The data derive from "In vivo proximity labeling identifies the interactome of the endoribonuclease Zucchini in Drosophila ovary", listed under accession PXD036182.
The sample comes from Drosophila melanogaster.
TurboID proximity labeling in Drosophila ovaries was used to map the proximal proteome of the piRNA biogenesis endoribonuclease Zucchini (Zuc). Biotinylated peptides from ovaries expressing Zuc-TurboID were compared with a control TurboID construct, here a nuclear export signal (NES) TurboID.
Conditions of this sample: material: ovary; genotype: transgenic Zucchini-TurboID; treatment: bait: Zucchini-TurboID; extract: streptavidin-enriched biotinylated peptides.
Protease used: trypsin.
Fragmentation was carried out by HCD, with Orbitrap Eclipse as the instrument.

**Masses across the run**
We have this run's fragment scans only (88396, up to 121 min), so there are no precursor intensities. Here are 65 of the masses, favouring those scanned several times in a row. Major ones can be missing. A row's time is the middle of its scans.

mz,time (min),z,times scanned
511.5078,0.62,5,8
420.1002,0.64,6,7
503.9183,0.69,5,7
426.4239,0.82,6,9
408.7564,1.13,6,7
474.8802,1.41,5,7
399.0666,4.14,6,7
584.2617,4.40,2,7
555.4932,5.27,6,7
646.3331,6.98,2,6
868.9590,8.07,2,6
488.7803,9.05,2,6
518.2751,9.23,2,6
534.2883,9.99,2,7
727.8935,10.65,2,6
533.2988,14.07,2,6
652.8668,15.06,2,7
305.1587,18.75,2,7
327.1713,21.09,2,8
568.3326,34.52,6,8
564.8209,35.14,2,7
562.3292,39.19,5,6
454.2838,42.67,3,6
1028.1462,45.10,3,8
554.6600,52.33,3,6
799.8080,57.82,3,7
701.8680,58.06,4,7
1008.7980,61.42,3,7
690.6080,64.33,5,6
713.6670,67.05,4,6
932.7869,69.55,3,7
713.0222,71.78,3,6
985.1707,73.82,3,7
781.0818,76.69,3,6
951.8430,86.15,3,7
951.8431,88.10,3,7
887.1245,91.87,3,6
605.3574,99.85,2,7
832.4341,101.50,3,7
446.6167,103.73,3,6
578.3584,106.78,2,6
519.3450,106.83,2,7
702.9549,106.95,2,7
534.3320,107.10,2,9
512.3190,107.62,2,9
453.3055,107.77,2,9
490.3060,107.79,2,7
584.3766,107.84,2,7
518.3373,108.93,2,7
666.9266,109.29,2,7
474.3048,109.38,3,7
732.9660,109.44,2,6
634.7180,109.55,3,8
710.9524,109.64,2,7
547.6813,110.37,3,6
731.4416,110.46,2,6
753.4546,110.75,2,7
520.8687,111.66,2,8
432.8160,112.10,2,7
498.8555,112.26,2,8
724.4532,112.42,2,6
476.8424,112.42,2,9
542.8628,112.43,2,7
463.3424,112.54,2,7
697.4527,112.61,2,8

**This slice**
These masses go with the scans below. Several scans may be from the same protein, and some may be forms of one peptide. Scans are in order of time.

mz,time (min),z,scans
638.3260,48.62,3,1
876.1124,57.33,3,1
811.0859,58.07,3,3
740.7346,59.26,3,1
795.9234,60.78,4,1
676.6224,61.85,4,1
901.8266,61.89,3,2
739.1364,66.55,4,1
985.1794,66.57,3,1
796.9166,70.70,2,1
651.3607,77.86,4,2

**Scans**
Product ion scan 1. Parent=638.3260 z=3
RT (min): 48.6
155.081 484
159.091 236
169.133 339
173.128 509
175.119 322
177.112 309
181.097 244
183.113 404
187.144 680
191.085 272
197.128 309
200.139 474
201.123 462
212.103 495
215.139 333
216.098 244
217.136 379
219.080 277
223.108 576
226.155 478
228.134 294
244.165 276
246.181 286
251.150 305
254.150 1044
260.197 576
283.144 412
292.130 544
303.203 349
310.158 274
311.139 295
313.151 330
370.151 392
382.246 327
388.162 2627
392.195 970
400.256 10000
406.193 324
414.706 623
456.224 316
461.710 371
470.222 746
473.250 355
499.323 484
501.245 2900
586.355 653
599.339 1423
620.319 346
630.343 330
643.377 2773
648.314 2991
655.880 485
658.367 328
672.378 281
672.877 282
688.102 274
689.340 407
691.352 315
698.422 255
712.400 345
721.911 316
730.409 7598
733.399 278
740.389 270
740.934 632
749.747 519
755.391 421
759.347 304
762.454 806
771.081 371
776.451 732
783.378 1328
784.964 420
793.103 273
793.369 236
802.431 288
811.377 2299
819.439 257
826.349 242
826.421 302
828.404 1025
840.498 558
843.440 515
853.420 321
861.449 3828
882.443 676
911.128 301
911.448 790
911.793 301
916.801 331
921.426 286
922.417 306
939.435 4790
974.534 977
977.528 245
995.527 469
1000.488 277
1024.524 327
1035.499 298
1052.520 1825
Rank 1: SYHIFYQIMSGSVPGVK, probability 0.99
Source protein: Myosin heavy chain, muscle (Mhc, P05661)
Interpreted peaks: 155.081 [internal PG]; 169.133 [internal VP-CO]; 191.085 [internal MS-CO]; 197.128 [internal VP]; 219.080 [internal MS]; 223.108 [a(2)]; 246.181 [y(2)]; 251.150 [internal HI]; 254.150 [internal VPG]; 283.144 [internal FY-CO]; 292.130 [internal YQ]; 303.203 [y(3)]; 311.139 [internal FY]; 370.151 [b(3)-H2O]; 382.246 [y(4)-H2O]; 388.162 [b(3)]; 400.256 [y(4)]; 406.193 [b(6) 2+]; 461.710 [b(7)-NH3 2+]; 470.222 [b(7) 2+]; 473.250 [a(4)]; 499.323 [y(5)]; 501.245 [b(4)]; 586.355 [y(6)]; 620.319 [a(5)]; 643.377 [y(7)]; 648.314 [b(5)]; 712.400 [y(8)-H2O]; 730.409 [y(8)]; 783.378 [a(6)]; 793.369 [b(6)-H2O]; 811.377 [b(6)]; 843.440 [y(9)-H2O]; 861.449 [y(9)]; 921.426 [b(7)-H2O]; 922.417 [b(7)-NH3]; 939.435 [b(7)]; 974.534 [y(10)]; 1024.524 [a(8)]; 1035.499 [b(8)-NH3]; 1052.520 [b(8)]

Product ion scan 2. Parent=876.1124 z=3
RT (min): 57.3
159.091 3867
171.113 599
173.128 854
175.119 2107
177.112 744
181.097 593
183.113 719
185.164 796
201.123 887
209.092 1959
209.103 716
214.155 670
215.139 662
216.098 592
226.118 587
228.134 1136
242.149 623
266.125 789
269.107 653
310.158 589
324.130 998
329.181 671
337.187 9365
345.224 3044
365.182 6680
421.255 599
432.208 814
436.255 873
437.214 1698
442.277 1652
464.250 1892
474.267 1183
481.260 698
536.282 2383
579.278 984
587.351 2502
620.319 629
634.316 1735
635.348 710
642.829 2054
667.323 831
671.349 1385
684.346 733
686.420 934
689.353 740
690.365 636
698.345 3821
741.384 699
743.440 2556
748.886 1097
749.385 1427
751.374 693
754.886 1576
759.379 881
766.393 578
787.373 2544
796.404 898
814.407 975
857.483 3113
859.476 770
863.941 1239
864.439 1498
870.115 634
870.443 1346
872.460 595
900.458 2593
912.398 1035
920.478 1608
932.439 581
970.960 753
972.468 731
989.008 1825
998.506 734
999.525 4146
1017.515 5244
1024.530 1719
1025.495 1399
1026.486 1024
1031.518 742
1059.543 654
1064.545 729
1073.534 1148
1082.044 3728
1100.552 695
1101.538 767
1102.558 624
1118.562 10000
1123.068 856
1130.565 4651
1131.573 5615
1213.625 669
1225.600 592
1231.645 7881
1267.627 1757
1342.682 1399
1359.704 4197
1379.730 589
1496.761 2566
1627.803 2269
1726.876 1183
Rank 1: [-17.0265]-QPGVVDAHLVMHQLTC[+57.0215]NGVLEGIR, probability 0.99
Source protein: Myosin heavy chain, muscle (Mhc, P05661)
Interpreted peaks: 171.113 [internal GI]; 175.119 [y(1)]; 181.097 [a(2)]; 209.092 [b(2)]; 209.103 [internal AH]; 214.155 [internal QL-CO]; 215.139 [internal LT]; 242.149 [internal QL]; 266.125 [internal HQ]; 269.107 [internal MH]; 324.130 [internal DAH]; 337.187 [a(4)]; 345.224 [y(3)]; 365.182 [b(4)]; 421.255 [internal AHLV]; 436.255 [a(5)]; 437.214 [internal DAHL]; 464.250 [b(5)]; 474.267 [y(4)]; 481.260 [internal HLVM]; 579.278 [b(6)]; 587.351 [y(5)]; 634.316 [b(12) 2+]; 671.349 [y(12)-H2O 2+]; 686.420 [y(6)]; 698.345 [b(13) 2+]; 743.440 [y(7)]; 748.886 [y(13) 2+]; 749.385 [y(13) 2+ M+1]; 754.886 [b(14) 2+]; 759.379 [a(8)]; 787.373 [b(8)]; 796.404 [b(15)-H2O 2+]; 814.407 [y(14) 2+]; 857.483 [y(8)]; 863.941 [y(15) 2+]; 864.439 [y(15) 2+ M+1]; 870.115 [precursor-H2O 3+]; 870.443 [precursor-NH3 3+]; 872.460 [a(9)]; 900.458 [b(9)]; 920.478 [y(16) 2+]; 970.960 [b(18) 2+]; 989.008 [y(17) 2+]; 999.525 [b(10)]; 1017.515 [y(9)]; 1024.530 [y(18) 2+]; 1073.534 [y(19)-NH3 2+]; 1082.044 [y(19) 2+]; 1100.552 [y(10)-H2O]; 1101.538 [y(10)-NH3]; 1118.562 [y(10)]; 1123.068 [y(20)-NH3 2+]; 1130.565 [b(11)]; 1131.573 [y(20) 2+]; 1213.625 [y(11)-H2O]; 1231.645 [y(11)]; 1267.627 [b(12)]; 1342.682 [y(12)-NH3]; 1359.704 [y(12)]; 1496.761 [y(13)]; 1627.803 [y(14)]; 1726.876 [y(15)]

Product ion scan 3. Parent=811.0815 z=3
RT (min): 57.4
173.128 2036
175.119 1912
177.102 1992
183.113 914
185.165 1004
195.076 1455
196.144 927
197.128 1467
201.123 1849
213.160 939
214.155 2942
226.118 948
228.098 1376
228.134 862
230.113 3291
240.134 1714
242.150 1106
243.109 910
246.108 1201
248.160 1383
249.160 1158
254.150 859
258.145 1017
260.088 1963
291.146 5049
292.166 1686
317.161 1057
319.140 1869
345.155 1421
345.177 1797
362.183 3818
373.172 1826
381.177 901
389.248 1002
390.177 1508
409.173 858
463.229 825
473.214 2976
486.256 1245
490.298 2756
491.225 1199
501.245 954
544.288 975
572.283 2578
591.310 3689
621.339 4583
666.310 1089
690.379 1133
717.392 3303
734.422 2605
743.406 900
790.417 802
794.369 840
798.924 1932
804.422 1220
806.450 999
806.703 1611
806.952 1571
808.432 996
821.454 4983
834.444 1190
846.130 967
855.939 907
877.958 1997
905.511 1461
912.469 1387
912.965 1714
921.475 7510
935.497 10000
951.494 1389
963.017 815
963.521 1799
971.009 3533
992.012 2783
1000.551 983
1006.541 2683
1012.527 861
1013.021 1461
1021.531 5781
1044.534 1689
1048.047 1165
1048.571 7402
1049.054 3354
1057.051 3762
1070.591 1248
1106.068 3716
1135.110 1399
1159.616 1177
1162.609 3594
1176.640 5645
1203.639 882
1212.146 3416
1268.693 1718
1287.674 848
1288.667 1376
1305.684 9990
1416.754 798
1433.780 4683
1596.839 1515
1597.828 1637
Rank 1: GGGFATVSSAYKEQLNSLMTTLR, probability 0.99
Source protein: Myosin heavy chain, muscle (Mhc, P05661)
Interpreted peaks: 173.128 [internal TV-CO]; 175.119 [y(1)]; 183.113 [internal TV-H2O]; 201.123 [internal TV]; 214.155 [internal QL-CO]; 228.098 [internal SSA-H2O]; 228.134 [internal LN]; 240.134 [internal KE-H2O]; 242.150 [internal QL]; 246.108 [internal SSA]; 258.145 [internal KE]; 291.146 [a(4)]; 292.166 [internal YK]; 319.140 [b(4)]; 345.177 [internal VSSA]; 362.183 [a(5)]; 389.248 [y(3)]; 390.177 [b(5)]; 409.173 [internal SSAY]; 463.229 [a(6)]; 473.214 [b(6)-H2O]; 490.298 [y(4)]; 491.225 [b(6)]; 572.283 [b(7)-H2O]; 621.339 [y(5)]; 717.392 [y(12) 2+]; 734.422 [y(6)]; 790.417 [y(13)-NH3 2+]; 798.924 [y(13) 2+]; 804.422 [y(7)-NH3]; 821.454 [y(7)]; 834.444 [y(14) 2+]; 877.958 [y(15) 2+]; 912.469 [y(16)-H2O 2+]; 912.965 [y(16)-NH3 2+]; 921.475 [y(16) 2+]; 935.497 [y(8)]; 971.009 [y(17) 2+]; 1012.527 [y(18)-H2O 2+]; 1013.021 [y(18)-NH3 2+]; 1021.531 [y(18) 2+]; 1048.047 [y(19)-H2O 2+]; 1057.051 [y(19) 2+]; 1159.616 [y(10)-NH3]; 1176.640 [y(10)]; 1287.674 [y(11)-H2O]; 1288.667 [y(11)-NH3]; 1305.684 [y(11)]; 1416.754 [y(12)-NH3]; 1433.780 [y(12)]; 1596.839 [y(13)]

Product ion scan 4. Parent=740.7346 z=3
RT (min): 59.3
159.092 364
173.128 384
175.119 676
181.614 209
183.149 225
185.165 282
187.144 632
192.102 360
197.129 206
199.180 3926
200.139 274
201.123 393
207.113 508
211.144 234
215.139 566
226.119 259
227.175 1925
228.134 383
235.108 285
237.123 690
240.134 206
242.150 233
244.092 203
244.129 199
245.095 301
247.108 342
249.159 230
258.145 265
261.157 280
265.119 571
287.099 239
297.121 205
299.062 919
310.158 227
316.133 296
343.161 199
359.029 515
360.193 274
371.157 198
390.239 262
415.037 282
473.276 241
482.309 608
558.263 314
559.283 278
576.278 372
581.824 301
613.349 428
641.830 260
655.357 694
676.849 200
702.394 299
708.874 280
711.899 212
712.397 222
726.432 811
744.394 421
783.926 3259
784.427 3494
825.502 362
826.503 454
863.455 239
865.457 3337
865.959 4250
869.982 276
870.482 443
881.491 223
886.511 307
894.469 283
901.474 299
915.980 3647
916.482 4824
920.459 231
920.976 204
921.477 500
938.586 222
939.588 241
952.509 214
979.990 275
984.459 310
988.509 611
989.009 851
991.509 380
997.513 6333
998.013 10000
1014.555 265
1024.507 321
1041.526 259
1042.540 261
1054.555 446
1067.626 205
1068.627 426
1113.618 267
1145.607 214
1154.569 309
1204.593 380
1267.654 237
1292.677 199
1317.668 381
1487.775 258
Rank 1: LIYTYSGLFC[+57.0215]VAINPYK[+42.0470]R, probability 0.85
Source protein: Myosin heavy chain, muscle (Mhc, P05661)
Interpreted peaks: 175.119 [y(1)]; 199.180 [a(2)]; 227.175 [b(2)]; 240.134 [internal SGL-H2O]; 258.145 [internal SGL]; 390.239 [b(3)]; 473.276 [b(4)-H2O]; 581.824 [y(9) 2+]; 655.357 [y(10) 2+]; 702.394 [y(5)-NH3]; 711.899 [y(11) 2+]; 712.397 [y(11) 2+ M+1]; 783.926 [y(13) 2+]; 784.427 [y(13) 2+ M+1]; 865.457 [y(14) 2+]; 865.959 [y(14) 2+ M+1]; 886.511 [y(7)-NH3]; 915.980 [y(15) 2+]; 916.482 [y(15) 2+ M+1]; 988.509 [y(16)-H2O 2+]; 989.009 [y(16)-NH3 2+]; 997.513 [y(16) 2+]; 998.013 [y(16) 2+ M+1]; 1145.607 [y(9)-NH3]; 1292.677 [y(10)-NH3]

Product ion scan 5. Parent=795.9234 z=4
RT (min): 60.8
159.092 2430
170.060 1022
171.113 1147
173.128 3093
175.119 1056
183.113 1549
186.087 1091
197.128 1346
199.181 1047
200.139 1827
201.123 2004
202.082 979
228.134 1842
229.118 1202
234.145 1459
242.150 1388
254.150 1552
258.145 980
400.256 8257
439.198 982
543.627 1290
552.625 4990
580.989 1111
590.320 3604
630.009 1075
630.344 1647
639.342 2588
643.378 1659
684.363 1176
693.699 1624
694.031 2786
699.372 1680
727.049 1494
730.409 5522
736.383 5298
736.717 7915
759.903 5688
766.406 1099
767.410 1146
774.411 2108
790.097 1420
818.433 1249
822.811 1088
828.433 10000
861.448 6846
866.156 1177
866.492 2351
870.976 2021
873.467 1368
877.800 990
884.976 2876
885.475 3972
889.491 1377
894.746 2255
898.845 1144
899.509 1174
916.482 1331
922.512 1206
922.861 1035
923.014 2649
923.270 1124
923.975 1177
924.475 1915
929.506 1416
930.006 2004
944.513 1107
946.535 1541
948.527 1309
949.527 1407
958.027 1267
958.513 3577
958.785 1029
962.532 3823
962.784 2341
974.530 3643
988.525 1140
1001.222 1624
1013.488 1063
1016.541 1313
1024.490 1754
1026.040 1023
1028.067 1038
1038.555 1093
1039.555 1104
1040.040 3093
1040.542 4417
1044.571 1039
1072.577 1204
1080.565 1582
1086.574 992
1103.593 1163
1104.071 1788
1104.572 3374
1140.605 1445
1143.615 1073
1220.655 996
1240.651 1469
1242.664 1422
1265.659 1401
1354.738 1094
Relative to scan 1, this peptide measures about 1267.71 Da heavier. Recurring here: scan 1's y(4), y(7), y(8), y(9) and y(10). Shifted by that mass, divided by the ion's charge: that scan's b(6) 2+ to 1040.040 (b(17) 2+ here), b(7) 2+ to 1104.071 (b(18) 2+ here).
Rank 1: ARVISQQSLERSYHIFYQIMSGSVPGVK, probability 0.90
Source protein: Myosin heavy chain, muscle (Mhc, P05661)
Interpreted peaks: 254.150 [internal VPG]; 400.256 [y(4)]; 439.198 [internal FYQ]; 552.625 [b(14) 3+]; 590.320 [b(15) 3+]; 639.342 [b(16) 3+]; 643.378 [y(7)]; 693.699 [b(17) 3+]; 694.031 [b(17) 3+ M+1]; 730.409 [y(8)]; 736.383 [b(18) 3+]; 736.717 [b(18) 3+ M+1]; 759.903 [b(13) 2+]; 828.433 [b(14) 2+]; 861.448 [y(9)]; 884.976 [b(15) 2+]; 885.475 [b(15) 2+ M+1]; 958.513 [b(16) 2+]; 974.530 [y(10)]; 1040.040 [b(17) 2+]; 1040.542 [b(17) 2+ M+1]; 1104.071 [b(18) 2+]; 1104.572 [b(18) 2+ M+1]; 1265.659 [y(12)]

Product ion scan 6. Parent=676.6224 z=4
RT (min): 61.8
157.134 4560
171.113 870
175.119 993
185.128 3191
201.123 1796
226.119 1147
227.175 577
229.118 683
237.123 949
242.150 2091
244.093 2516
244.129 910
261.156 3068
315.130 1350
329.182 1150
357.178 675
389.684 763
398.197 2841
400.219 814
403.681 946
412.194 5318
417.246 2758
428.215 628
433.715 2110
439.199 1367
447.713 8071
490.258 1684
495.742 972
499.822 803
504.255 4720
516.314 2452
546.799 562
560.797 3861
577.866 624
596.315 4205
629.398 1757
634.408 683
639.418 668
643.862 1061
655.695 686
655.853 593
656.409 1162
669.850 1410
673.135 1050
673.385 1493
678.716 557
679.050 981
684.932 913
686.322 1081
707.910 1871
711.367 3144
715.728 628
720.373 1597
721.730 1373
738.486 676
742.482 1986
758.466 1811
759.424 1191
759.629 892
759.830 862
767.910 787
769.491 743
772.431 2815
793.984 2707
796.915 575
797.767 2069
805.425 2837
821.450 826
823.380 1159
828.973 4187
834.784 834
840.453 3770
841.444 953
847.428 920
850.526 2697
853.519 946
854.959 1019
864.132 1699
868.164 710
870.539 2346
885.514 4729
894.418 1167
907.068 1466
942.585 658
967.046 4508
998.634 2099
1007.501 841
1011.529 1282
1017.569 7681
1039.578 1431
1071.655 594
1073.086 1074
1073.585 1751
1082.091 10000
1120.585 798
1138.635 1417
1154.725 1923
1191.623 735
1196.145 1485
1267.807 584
Rank 1: LAGADIETYLLEKARVISQQSLER, probability 0.99
Source protein: Myosin heavy chain, muscle (Mhc, P05661)
Interpreted peaks: 157.134 [a(2)]; 175.119 [y(1)]; 185.128 [b(2)]; 242.150 [b(3)]; 244.093 [internal GAD]; 244.129 [y(4)-NH3 2+]; 315.130 [internal AGAD]; 329.182 [internal EKA]; 357.178 [internal GADI]; 400.219 [y(3)-NH3]; 417.246 [y(3)]; 428.215 [b(5)]; 643.862 [y(11) 2+]; 678.716 [y(17) 3+]; 679.050 [y(17) 3+ M+1]; 707.910 [y(12) 2+]; 721.730 [y(18) 3+]; 759.424 [y(19) 3+]; 772.431 [y(13) 2+]; 797.767 [y(20) 3+]; 821.450 [y(21) 3+]; 828.973 [y(14) 2+]; 840.453 [y(22) 3+]; 847.428 [y(7)]; 864.132 [y(23) 3+]; 885.514 [y(15) 2+]; 967.046 [y(16) 2+]; 1017.569 [y(17) 2+]; 1073.086 [y(18)-H2O 2+]; 1073.585 [y(18)-NH3 2+]; 1082.091 [y(18) 2+]; 1138.635 [y(19) 2+]; 1196.145 [y(20) 2+]
Looks chimeric with: NGQTREHALLAFTLGVKQLIVGVNK, 4+, precursor 677.39. Ions: 261.156 [y(2)]; 516.314 [y(5)]; 629.398 [y(6)]; 686.322 [b(6)]; 742.482 [y(7)]; 823.380 [b(7)]; 870.539 [y(8)]; 894.418 [b(8)]; 998.634 [y(9)]; 1007.501 [b(9)]; 1120.585 [b(10)]; 1154.725 [y(11)]; 1191.623 [b(11)]; 1267.807 [y(12)]

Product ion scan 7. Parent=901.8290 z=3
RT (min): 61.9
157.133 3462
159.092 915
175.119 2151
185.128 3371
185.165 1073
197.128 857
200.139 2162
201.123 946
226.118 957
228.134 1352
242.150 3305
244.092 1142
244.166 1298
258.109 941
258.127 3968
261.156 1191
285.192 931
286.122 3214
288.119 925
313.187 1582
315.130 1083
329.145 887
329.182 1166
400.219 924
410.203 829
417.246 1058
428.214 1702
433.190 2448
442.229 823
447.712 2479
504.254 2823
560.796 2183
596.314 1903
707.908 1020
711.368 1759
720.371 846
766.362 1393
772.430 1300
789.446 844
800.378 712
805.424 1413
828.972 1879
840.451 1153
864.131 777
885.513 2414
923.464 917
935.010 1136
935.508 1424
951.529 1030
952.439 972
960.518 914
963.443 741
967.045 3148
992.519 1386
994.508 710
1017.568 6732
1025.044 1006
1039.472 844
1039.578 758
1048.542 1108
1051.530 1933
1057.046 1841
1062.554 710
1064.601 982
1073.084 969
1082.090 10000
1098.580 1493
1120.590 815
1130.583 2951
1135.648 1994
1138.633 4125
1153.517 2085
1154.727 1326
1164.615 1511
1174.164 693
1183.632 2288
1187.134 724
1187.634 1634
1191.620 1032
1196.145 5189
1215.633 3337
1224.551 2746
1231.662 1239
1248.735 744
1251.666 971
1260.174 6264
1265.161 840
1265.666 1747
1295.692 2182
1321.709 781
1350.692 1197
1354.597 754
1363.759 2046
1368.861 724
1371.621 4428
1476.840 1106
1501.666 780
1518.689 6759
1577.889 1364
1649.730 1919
Same neutral mass as scan 6, in a different charge state and at about the same time. Shared peaks include scan 6's y(15) 2+, y(16) 2+, y(17) 2+, y(18) 2+, y(19) 2+, y(20) 2+, y(22) 3+ and y(23) 3+.
Rank 1: LAGADIETYLLEKARVISQQSLER, probability 0.99
Source protein: Myosin heavy chain, muscle (Mhc, P05661)
Interpreted peaks: 157.133 [a(2)]; 175.119 [y(1)]; 185.128 [b(2)]; 242.150 [b(3)]; 244.092 [internal GAD]; 285.192 [a(4)]; 313.187 [b(4)]; 315.130 [internal AGAD]; 329.182 [internal EKA]; 400.219 [y(3)-NH3]; 410.203 [b(5)-H2O]; 417.246 [y(3)]; 428.214 [b(5)]; 707.908 [y(12) 2+]; 772.430 [y(13) 2+]; 828.972 [y(14) 2+]; 840.451 [y(22) 3+]; 864.131 [y(23) 3+]; 885.513 [y(15) 2+]; 960.518 [y(8)]; 967.045 [y(16) 2+]; 1017.568 [y(17) 2+]; 1073.084 [y(18)-H2O 2+]; 1082.090 [y(18) 2+]; 1138.633 [y(19) 2+]; 1187.134 [y(20)-H2O 2+]; 1187.634 [y(20)-NH3 2+]; 1196.145 [y(20) 2+]; 1231.662 [y(21) 2+]; 1251.666 [y(22)-NH3 2+]; 1260.174 [y(22) 2+]; 1295.692 [y(23) 2+]

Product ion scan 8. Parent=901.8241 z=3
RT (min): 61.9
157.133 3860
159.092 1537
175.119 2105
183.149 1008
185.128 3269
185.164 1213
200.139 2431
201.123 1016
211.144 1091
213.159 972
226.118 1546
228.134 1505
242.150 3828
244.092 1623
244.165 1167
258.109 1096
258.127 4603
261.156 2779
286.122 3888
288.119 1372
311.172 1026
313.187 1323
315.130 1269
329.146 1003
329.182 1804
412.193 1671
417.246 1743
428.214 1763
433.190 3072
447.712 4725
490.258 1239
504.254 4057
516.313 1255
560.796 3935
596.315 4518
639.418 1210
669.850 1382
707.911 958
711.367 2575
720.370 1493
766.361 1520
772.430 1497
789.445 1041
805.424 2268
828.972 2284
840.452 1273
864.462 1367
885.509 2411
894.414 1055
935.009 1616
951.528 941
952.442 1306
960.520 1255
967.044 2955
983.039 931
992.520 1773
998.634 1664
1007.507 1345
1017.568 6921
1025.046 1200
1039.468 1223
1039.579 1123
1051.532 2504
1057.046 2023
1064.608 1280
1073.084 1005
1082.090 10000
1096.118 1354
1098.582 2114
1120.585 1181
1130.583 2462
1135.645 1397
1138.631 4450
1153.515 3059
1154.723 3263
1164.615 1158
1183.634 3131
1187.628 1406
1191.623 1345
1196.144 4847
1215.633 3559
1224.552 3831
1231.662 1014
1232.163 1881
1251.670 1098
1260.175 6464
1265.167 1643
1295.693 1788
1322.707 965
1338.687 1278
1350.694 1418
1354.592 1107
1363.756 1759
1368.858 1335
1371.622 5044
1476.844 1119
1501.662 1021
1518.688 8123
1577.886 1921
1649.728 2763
The same neutral mass as scan 6, in a different charge state and at about the same time. Shared peaks include that scan's y(14) 2+, y(15) 2+, y(16) 2+, y(17) 2+, y(18) 2+, y(19) 2+, y(20) 2+ and y(22) 3+.
Rank 1: LAGADIETYLLEKARVISQQSLER, probability 0.99
Source protein: Myosin heavy chain, muscle (Mhc, P05661)
Interpreted peaks: 157.133 [a(2)]; 175.119 [y(1)]; 185.128 [b(2)]; 242.150 [b(3)]; 244.092 [internal GAD]; 311.172 [internal EKA-H2O]; 313.187 [b(4)]; 315.130 [internal AGAD]; 329.182 [internal EKA]; 417.246 [y(3)]; 428.214 [b(5)]; 707.911 [y(12) 2+]; 772.430 [y(13) 2+]; 828.972 [y(14) 2+]; 840.452 [y(22) 3+]; 885.509 [y(15) 2+]; 967.044 [y(16) 2+]; 1017.568 [y(17) 2+]; 1073.084 [y(18)-H2O 2+]; 1082.090 [y(18) 2+]; 1138.631 [y(19) 2+]; 1187.628 [y(20)-NH3 2+]; 1196.144 [y(20) 2+]; 1231.662 [y(21) 2+]; 1232.163 [y(21) 2+ M+1]; 1251.670 [y(22)-NH3 2+]; 1260.175 [y(22) 2+]; 1295.693 [y(23) 2+]

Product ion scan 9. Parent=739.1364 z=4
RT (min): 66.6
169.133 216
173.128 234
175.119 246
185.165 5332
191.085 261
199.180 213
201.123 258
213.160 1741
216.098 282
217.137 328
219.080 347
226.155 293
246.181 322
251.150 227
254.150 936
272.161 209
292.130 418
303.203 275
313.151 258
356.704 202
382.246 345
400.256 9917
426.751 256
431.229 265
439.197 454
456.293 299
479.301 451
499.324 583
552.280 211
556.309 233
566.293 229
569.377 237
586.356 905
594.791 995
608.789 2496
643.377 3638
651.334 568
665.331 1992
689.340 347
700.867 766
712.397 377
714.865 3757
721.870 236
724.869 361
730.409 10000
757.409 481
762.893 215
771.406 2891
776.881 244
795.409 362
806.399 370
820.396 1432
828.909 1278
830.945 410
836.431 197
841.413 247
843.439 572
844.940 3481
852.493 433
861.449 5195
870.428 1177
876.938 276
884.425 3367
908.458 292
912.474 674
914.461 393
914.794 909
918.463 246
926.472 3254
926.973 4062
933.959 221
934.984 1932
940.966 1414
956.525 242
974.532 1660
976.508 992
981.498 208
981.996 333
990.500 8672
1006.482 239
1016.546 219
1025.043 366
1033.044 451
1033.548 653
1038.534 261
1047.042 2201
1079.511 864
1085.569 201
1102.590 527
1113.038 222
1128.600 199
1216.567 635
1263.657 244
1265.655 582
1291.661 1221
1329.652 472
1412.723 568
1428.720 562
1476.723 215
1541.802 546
Relative to scan 5, this peptide measures about 227.15 Da lighter. The peaks in common include that scan's y(4), y(7), y(8), y(9), y(10) and y(12). Moved by the same mass, divided by the ion's charge: scan 5's b(14) 2+ to 714.865 (b(12) 2+ here), b(15) 2+ to 771.406 (b(13) 2+ here), b(16) 2+ to 844.940 (b(14) 2+ here), b(17) 2+ to 926.472 (b(15) 2+ here), b(18) 2+ to 990.500 (b(16) 2+ here).
Rank 1: VISQQSLERSYHIFYQIMSGSVPGVK, probability 0.99
Source protein: Myosin heavy chain, muscle (Mhc, P05661)
Interpreted peaks: 173.128 [internal IS-CO]; 185.165 [a(2)]; 191.085 [internal MS-CO]; 201.123 [internal IS]; 213.160 [b(2)]; 216.098 [internal SQ]; 219.080 [internal MS]; 246.181 [y(2)]; 251.150 [internal HI]; 254.150 [internal VPG]; 292.130 [internal YQ]; 303.203 [y(3)]; 356.704 [y(8)-H2O 2+]; 382.246 [y(4)-H2O]; 400.256 [y(4)]; 431.229 [y(9) 2+]; 439.197 [internal FYQ]; 499.324 [y(5)]; 552.280 [internal IFYQ]; 556.309 [b(5)]; 586.356 [y(6)]; 643.377 [y(7)]; 712.397 [y(8)-H2O]; 714.865 [b(12) 2+]; 730.409 [y(8)]; 762.893 [b(13)-NH3 2+]; 771.406 [b(13) 2+]; 836.431 [b(14)-NH3 2+]; 843.439 [y(9)-H2O]; 844.940 [b(14) 2+]; 861.449 [y(9)]; 914.461 [y(24) 3+]; 914.794 [y(24) 3+ M+1]; 926.472 [b(15) 2+]; 926.973 [b(15) 2+ M+1]; 956.525 [y(10)-H2O]; 974.532 [y(10)]; 981.498 [b(16)-H2O 2+]; 981.996 [b(16)-NH3 2+]; 990.500 [b(16) 2+]; 1038.534 [b(17)-NH3 2+]; 1047.042 [b(17) 2+]; 1085.569 [y(11)-NH3]; 1102.590 [y(11)]; 1128.600 [b(10)]; 1265.655 [y(12)]; 1291.661 [b(11)]; 1412.723 [y(13)]; 1428.720 [b(12)]; 1541.802 [b(13)]

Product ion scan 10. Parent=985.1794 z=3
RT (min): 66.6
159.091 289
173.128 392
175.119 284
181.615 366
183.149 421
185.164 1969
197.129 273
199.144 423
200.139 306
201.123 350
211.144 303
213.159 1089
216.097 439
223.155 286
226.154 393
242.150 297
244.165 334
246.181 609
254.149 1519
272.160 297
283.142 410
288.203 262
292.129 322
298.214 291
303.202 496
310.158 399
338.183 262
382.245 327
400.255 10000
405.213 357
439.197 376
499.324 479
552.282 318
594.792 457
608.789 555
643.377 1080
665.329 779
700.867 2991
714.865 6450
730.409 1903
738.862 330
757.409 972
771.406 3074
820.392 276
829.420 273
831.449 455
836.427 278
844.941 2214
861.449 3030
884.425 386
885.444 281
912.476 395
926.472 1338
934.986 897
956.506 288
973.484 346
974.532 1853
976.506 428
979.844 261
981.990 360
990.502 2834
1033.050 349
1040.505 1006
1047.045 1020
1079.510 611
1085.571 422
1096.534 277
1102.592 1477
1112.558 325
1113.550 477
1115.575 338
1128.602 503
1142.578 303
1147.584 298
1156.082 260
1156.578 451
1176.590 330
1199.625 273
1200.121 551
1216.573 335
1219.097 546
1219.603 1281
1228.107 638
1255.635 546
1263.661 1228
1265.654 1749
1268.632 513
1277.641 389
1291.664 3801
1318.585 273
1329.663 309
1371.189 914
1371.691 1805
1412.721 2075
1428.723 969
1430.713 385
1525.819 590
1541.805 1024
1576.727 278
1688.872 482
The same neutral mass as scan 9, in a different charge state and at about the same time. The peaks in common include that scan's y(5), y(7), y(8), y(9), y(10), y(11), y(12) and y(13).
Rank 1: VISQQSLERSYHIFYQIMSGSVPGVK, probability 0.99
Source protein: Myosin heavy chain, muscle (Mhc, P05661)
Interpreted peaks: 173.128 [internal IS-CO]; 185.164 [a(2)]; 197.129 [internal VP]; 201.123 [internal IS]; 213.159 [b(2)]; 216.097 [internal SQ]; 242.150 [internal QI]; 246.181 [y(2)]; 254.149 [internal VPG]; 292.129 [internal YQ]; 303.202 [y(3)]; 382.245 [y(4)-H2O]; 400.255 [y(4)]; 405.213 [internal YQI]; 439.197 [internal FYQ]; 499.324 [y(5)]; 552.282 [internal IFYQ]; 643.377 [y(7)]; 714.865 [b(12) 2+]; 730.409 [y(8)]; 771.406 [b(13) 2+]; 836.427 [b(14)-NH3 2+]; 844.941 [b(14) 2+]; 861.449 [y(9)]; 926.472 [b(15) 2+]; 974.532 [y(10)]; 981.990 [b(16)-NH3 2+]; 990.502 [b(16) 2+]; 1047.045 [b(17) 2+]; 1085.571 [y(11)-NH3]; 1102.592 [y(11)]; 1112.558 [b(18) 2+]; 1128.602 [b(10)]; 1156.082 [b(19) 2+]; 1156.578 [b(19) 2+ M+1]; 1219.097 [b(21)-H2O 2+]; 1219.603 [b(21)-NH3 2+]; 1228.107 [b(21) 2+]; 1263.661 [a(11)]; 1265.654 [y(12)]; 1268.632 [b(22)-H2O 2+]; 1277.641 [b(22) 2+]; 1291.664 [b(11)]; 1371.189 [y(24) 2+]; 1371.691 [y(24) 2+ M+1]; 1412.721 [y(13)]; 1428.723 [b(12)]; 1525.819 [y(14)]; 1541.805 [b(13)]; 1688.872 [b(14)]

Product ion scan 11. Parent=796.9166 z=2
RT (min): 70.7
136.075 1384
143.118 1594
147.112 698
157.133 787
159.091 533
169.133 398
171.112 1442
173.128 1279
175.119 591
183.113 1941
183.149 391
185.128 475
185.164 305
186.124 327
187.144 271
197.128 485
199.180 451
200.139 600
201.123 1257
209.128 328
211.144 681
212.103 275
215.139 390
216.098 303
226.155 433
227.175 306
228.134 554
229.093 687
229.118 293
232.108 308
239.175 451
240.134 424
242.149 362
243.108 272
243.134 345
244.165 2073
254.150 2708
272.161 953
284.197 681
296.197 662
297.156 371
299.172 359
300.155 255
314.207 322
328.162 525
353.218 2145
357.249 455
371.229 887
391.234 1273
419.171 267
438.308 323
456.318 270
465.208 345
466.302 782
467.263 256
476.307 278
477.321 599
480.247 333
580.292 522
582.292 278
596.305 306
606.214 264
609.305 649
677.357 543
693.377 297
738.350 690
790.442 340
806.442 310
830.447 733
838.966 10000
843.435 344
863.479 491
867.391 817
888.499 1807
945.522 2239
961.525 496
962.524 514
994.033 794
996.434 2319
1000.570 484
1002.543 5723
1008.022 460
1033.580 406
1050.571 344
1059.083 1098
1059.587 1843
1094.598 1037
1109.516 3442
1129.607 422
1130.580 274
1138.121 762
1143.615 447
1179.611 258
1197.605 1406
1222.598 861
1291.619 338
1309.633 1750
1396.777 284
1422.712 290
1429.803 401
Rank 1: GILSILEEESMFPK, probability 0.99
Source protein: Myosin heavy chain, muscle (Mhc, P05661)
Interpreted peaks: 143.118 [a(2)]; 147.112 [y(1)]; 171.112 [b(2)]; 226.155 [y(2)-H2O]; 244.165 [y(2)]; 284.197 [b(3)]; 296.197 [internal ILS-H2O]; 314.207 [internal ILS]; 353.218 [b(4)-H2O]; 371.229 [b(4)]; 391.234 [y(3)]; 466.302 [b(5)-H2O]; 609.305 [y(5)]; 738.350 [y(6)]; 867.391 [y(7)]; 996.434 [y(8)]; 1109.516 [y(9)]; 1222.598 [y(10)]; 1291.619 [y(11)-H2O]; 1309.633 [y(11)]; 1422.712 [y(12)]

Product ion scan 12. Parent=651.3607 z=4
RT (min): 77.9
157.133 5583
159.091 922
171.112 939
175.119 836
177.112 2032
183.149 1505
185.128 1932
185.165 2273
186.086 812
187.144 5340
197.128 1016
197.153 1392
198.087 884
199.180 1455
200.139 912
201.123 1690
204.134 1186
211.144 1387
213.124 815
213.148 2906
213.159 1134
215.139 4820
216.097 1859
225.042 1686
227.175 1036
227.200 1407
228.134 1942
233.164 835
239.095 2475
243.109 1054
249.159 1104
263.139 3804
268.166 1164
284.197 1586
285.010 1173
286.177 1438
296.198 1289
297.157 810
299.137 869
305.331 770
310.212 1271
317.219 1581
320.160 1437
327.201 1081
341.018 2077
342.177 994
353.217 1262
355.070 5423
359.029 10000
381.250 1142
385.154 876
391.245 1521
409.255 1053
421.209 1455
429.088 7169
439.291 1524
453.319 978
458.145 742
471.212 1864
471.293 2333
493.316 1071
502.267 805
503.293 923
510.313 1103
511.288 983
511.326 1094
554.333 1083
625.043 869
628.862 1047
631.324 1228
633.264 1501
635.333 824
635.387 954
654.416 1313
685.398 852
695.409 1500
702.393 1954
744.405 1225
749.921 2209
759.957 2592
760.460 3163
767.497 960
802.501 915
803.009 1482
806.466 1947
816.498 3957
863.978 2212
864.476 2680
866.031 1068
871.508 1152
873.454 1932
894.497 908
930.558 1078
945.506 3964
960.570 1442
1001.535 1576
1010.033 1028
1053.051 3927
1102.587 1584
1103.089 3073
Rank 1: AITLVSQYDIELYQRIEHLLGK, probability 0.99
Source protein: ATP-dependent RNA helicase DDX47 (pths, Q9VIF6)
Interpreted peaks: 157.133 [a(2)]; 185.128 [b(2)]; 204.134 [y(2)]; 268.166 [b(3)-H2O]; 286.177 [b(3)]; 317.219 [y(3)]; 381.250 [b(4)-H2O]; 628.862 [y(10) 2+]; 685.398 [y(11) 2+]; 695.409 [b(7)-H2O]; 749.921 [y(12) 2+]; 806.466 [y(13) 2+]; 863.978 [y(14) 2+]; 864.476 [y(14) 2+ M+1]; 945.506 [y(15) 2+]; 1010.033 [b(17)-NH3 2+]; 1053.051 [y(17) 2+]; 1102.587 [y(18) 2+]; 1103.089 [y(18) 2+ M+1]

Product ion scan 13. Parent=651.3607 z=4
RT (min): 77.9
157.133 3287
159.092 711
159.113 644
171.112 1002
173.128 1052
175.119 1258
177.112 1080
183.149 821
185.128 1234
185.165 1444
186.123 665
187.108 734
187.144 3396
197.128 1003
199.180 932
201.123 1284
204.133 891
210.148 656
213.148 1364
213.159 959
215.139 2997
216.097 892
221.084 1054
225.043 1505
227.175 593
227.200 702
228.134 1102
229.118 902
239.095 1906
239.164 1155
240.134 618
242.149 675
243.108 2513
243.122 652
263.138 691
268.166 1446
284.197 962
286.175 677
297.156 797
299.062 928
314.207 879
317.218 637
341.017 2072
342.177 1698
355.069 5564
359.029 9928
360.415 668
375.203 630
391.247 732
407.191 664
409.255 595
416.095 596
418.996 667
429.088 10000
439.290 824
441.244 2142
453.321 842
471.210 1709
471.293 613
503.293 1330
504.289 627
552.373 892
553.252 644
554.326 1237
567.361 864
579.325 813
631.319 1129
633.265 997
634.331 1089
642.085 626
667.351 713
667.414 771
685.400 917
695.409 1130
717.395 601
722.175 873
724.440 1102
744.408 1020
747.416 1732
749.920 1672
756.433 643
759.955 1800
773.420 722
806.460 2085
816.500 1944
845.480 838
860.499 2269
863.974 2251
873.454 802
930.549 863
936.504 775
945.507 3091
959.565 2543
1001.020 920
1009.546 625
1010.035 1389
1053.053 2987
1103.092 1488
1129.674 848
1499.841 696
Same precursor as scan 12 and at about the same time. The peaks in common include that scan's y(2), y(3), y(11) 2+, y(12) 2+, y(13) 2+, y(14) 2+, y(15) 2+ and y(17) 2+.
Rank 1: AITLVSQYDIELYQRIEHLLGK, probability 0.99
Source protein: ATP-dependent RNA helicase DDX47 (pths, Q9VIF6)
Interpreted peaks: 157.133 [a(2)]; 159.113 [y(3) 2+]; 185.128 [b(2)]; 186.123 [y(2)-H2O]; 187.108 [y(2)-NH3]; 204.133 [y(2)]; 268.166 [b(3)-H2O]; 284.197 [internal LLG]; 286.175 [b(3)]; 314.207 [internal TLV]; 317.218 [y(3)]; 567.361 [y(5)]; 685.400 [y(11) 2+]; 695.409 [b(7)-H2O]; 749.920 [y(12) 2+]; 806.460 [y(13) 2+]; 863.974 [y(14) 2+]; 936.504 [y(15)-H2O 2+]; 945.507 [y(15) 2+]; 1001.020 [y(16)-NH3 2+]; 1009.546 [y(16) 2+]; 1053.053 [y(17) 2+]

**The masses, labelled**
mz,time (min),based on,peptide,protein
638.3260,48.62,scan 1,SYHIFYQIMSGSVPGVK,Mhc
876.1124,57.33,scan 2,[-17.0265]-QPGVVDAHLVMHQLTC[+57.0215]NGVLEGIR,Mhc
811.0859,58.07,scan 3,GGGFATVSSAYKEQLNSLMTTLR,Mhc
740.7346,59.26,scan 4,LIYTYSGLFC[+57.0215]VAINPYK[+42.0470]R,Mhc
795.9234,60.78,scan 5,ARVISQQSLERSYHIFYQIMSGSVPGVK,Mhc
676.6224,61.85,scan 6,LAGADIETYLLEKARVISQQSLER,Mhc
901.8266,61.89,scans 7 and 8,LAGADIETYLLEKARVISQQSLER,Mhc
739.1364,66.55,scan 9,VISQQSLERSYHIFYQIMSGSVPGVK,Mhc
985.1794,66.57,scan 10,VISQQSLERSYHIFYQIMSGSVPGVK,Mhc
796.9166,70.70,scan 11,GILSILEEESMFPK,Mhc
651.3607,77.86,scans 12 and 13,AITLVSQYDIELYQRIEHLLGK,pths

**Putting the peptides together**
- Scans 1, 2, 3, 4, 5, 6, 7, 8, 9, 10 and 11: 8 peptides of Myosin heavy chain, muscle (Mhc, P05661). These scans cover residues 114-131, 257-297, 528-541, 642-664 and 681-704 of its 1962 residues.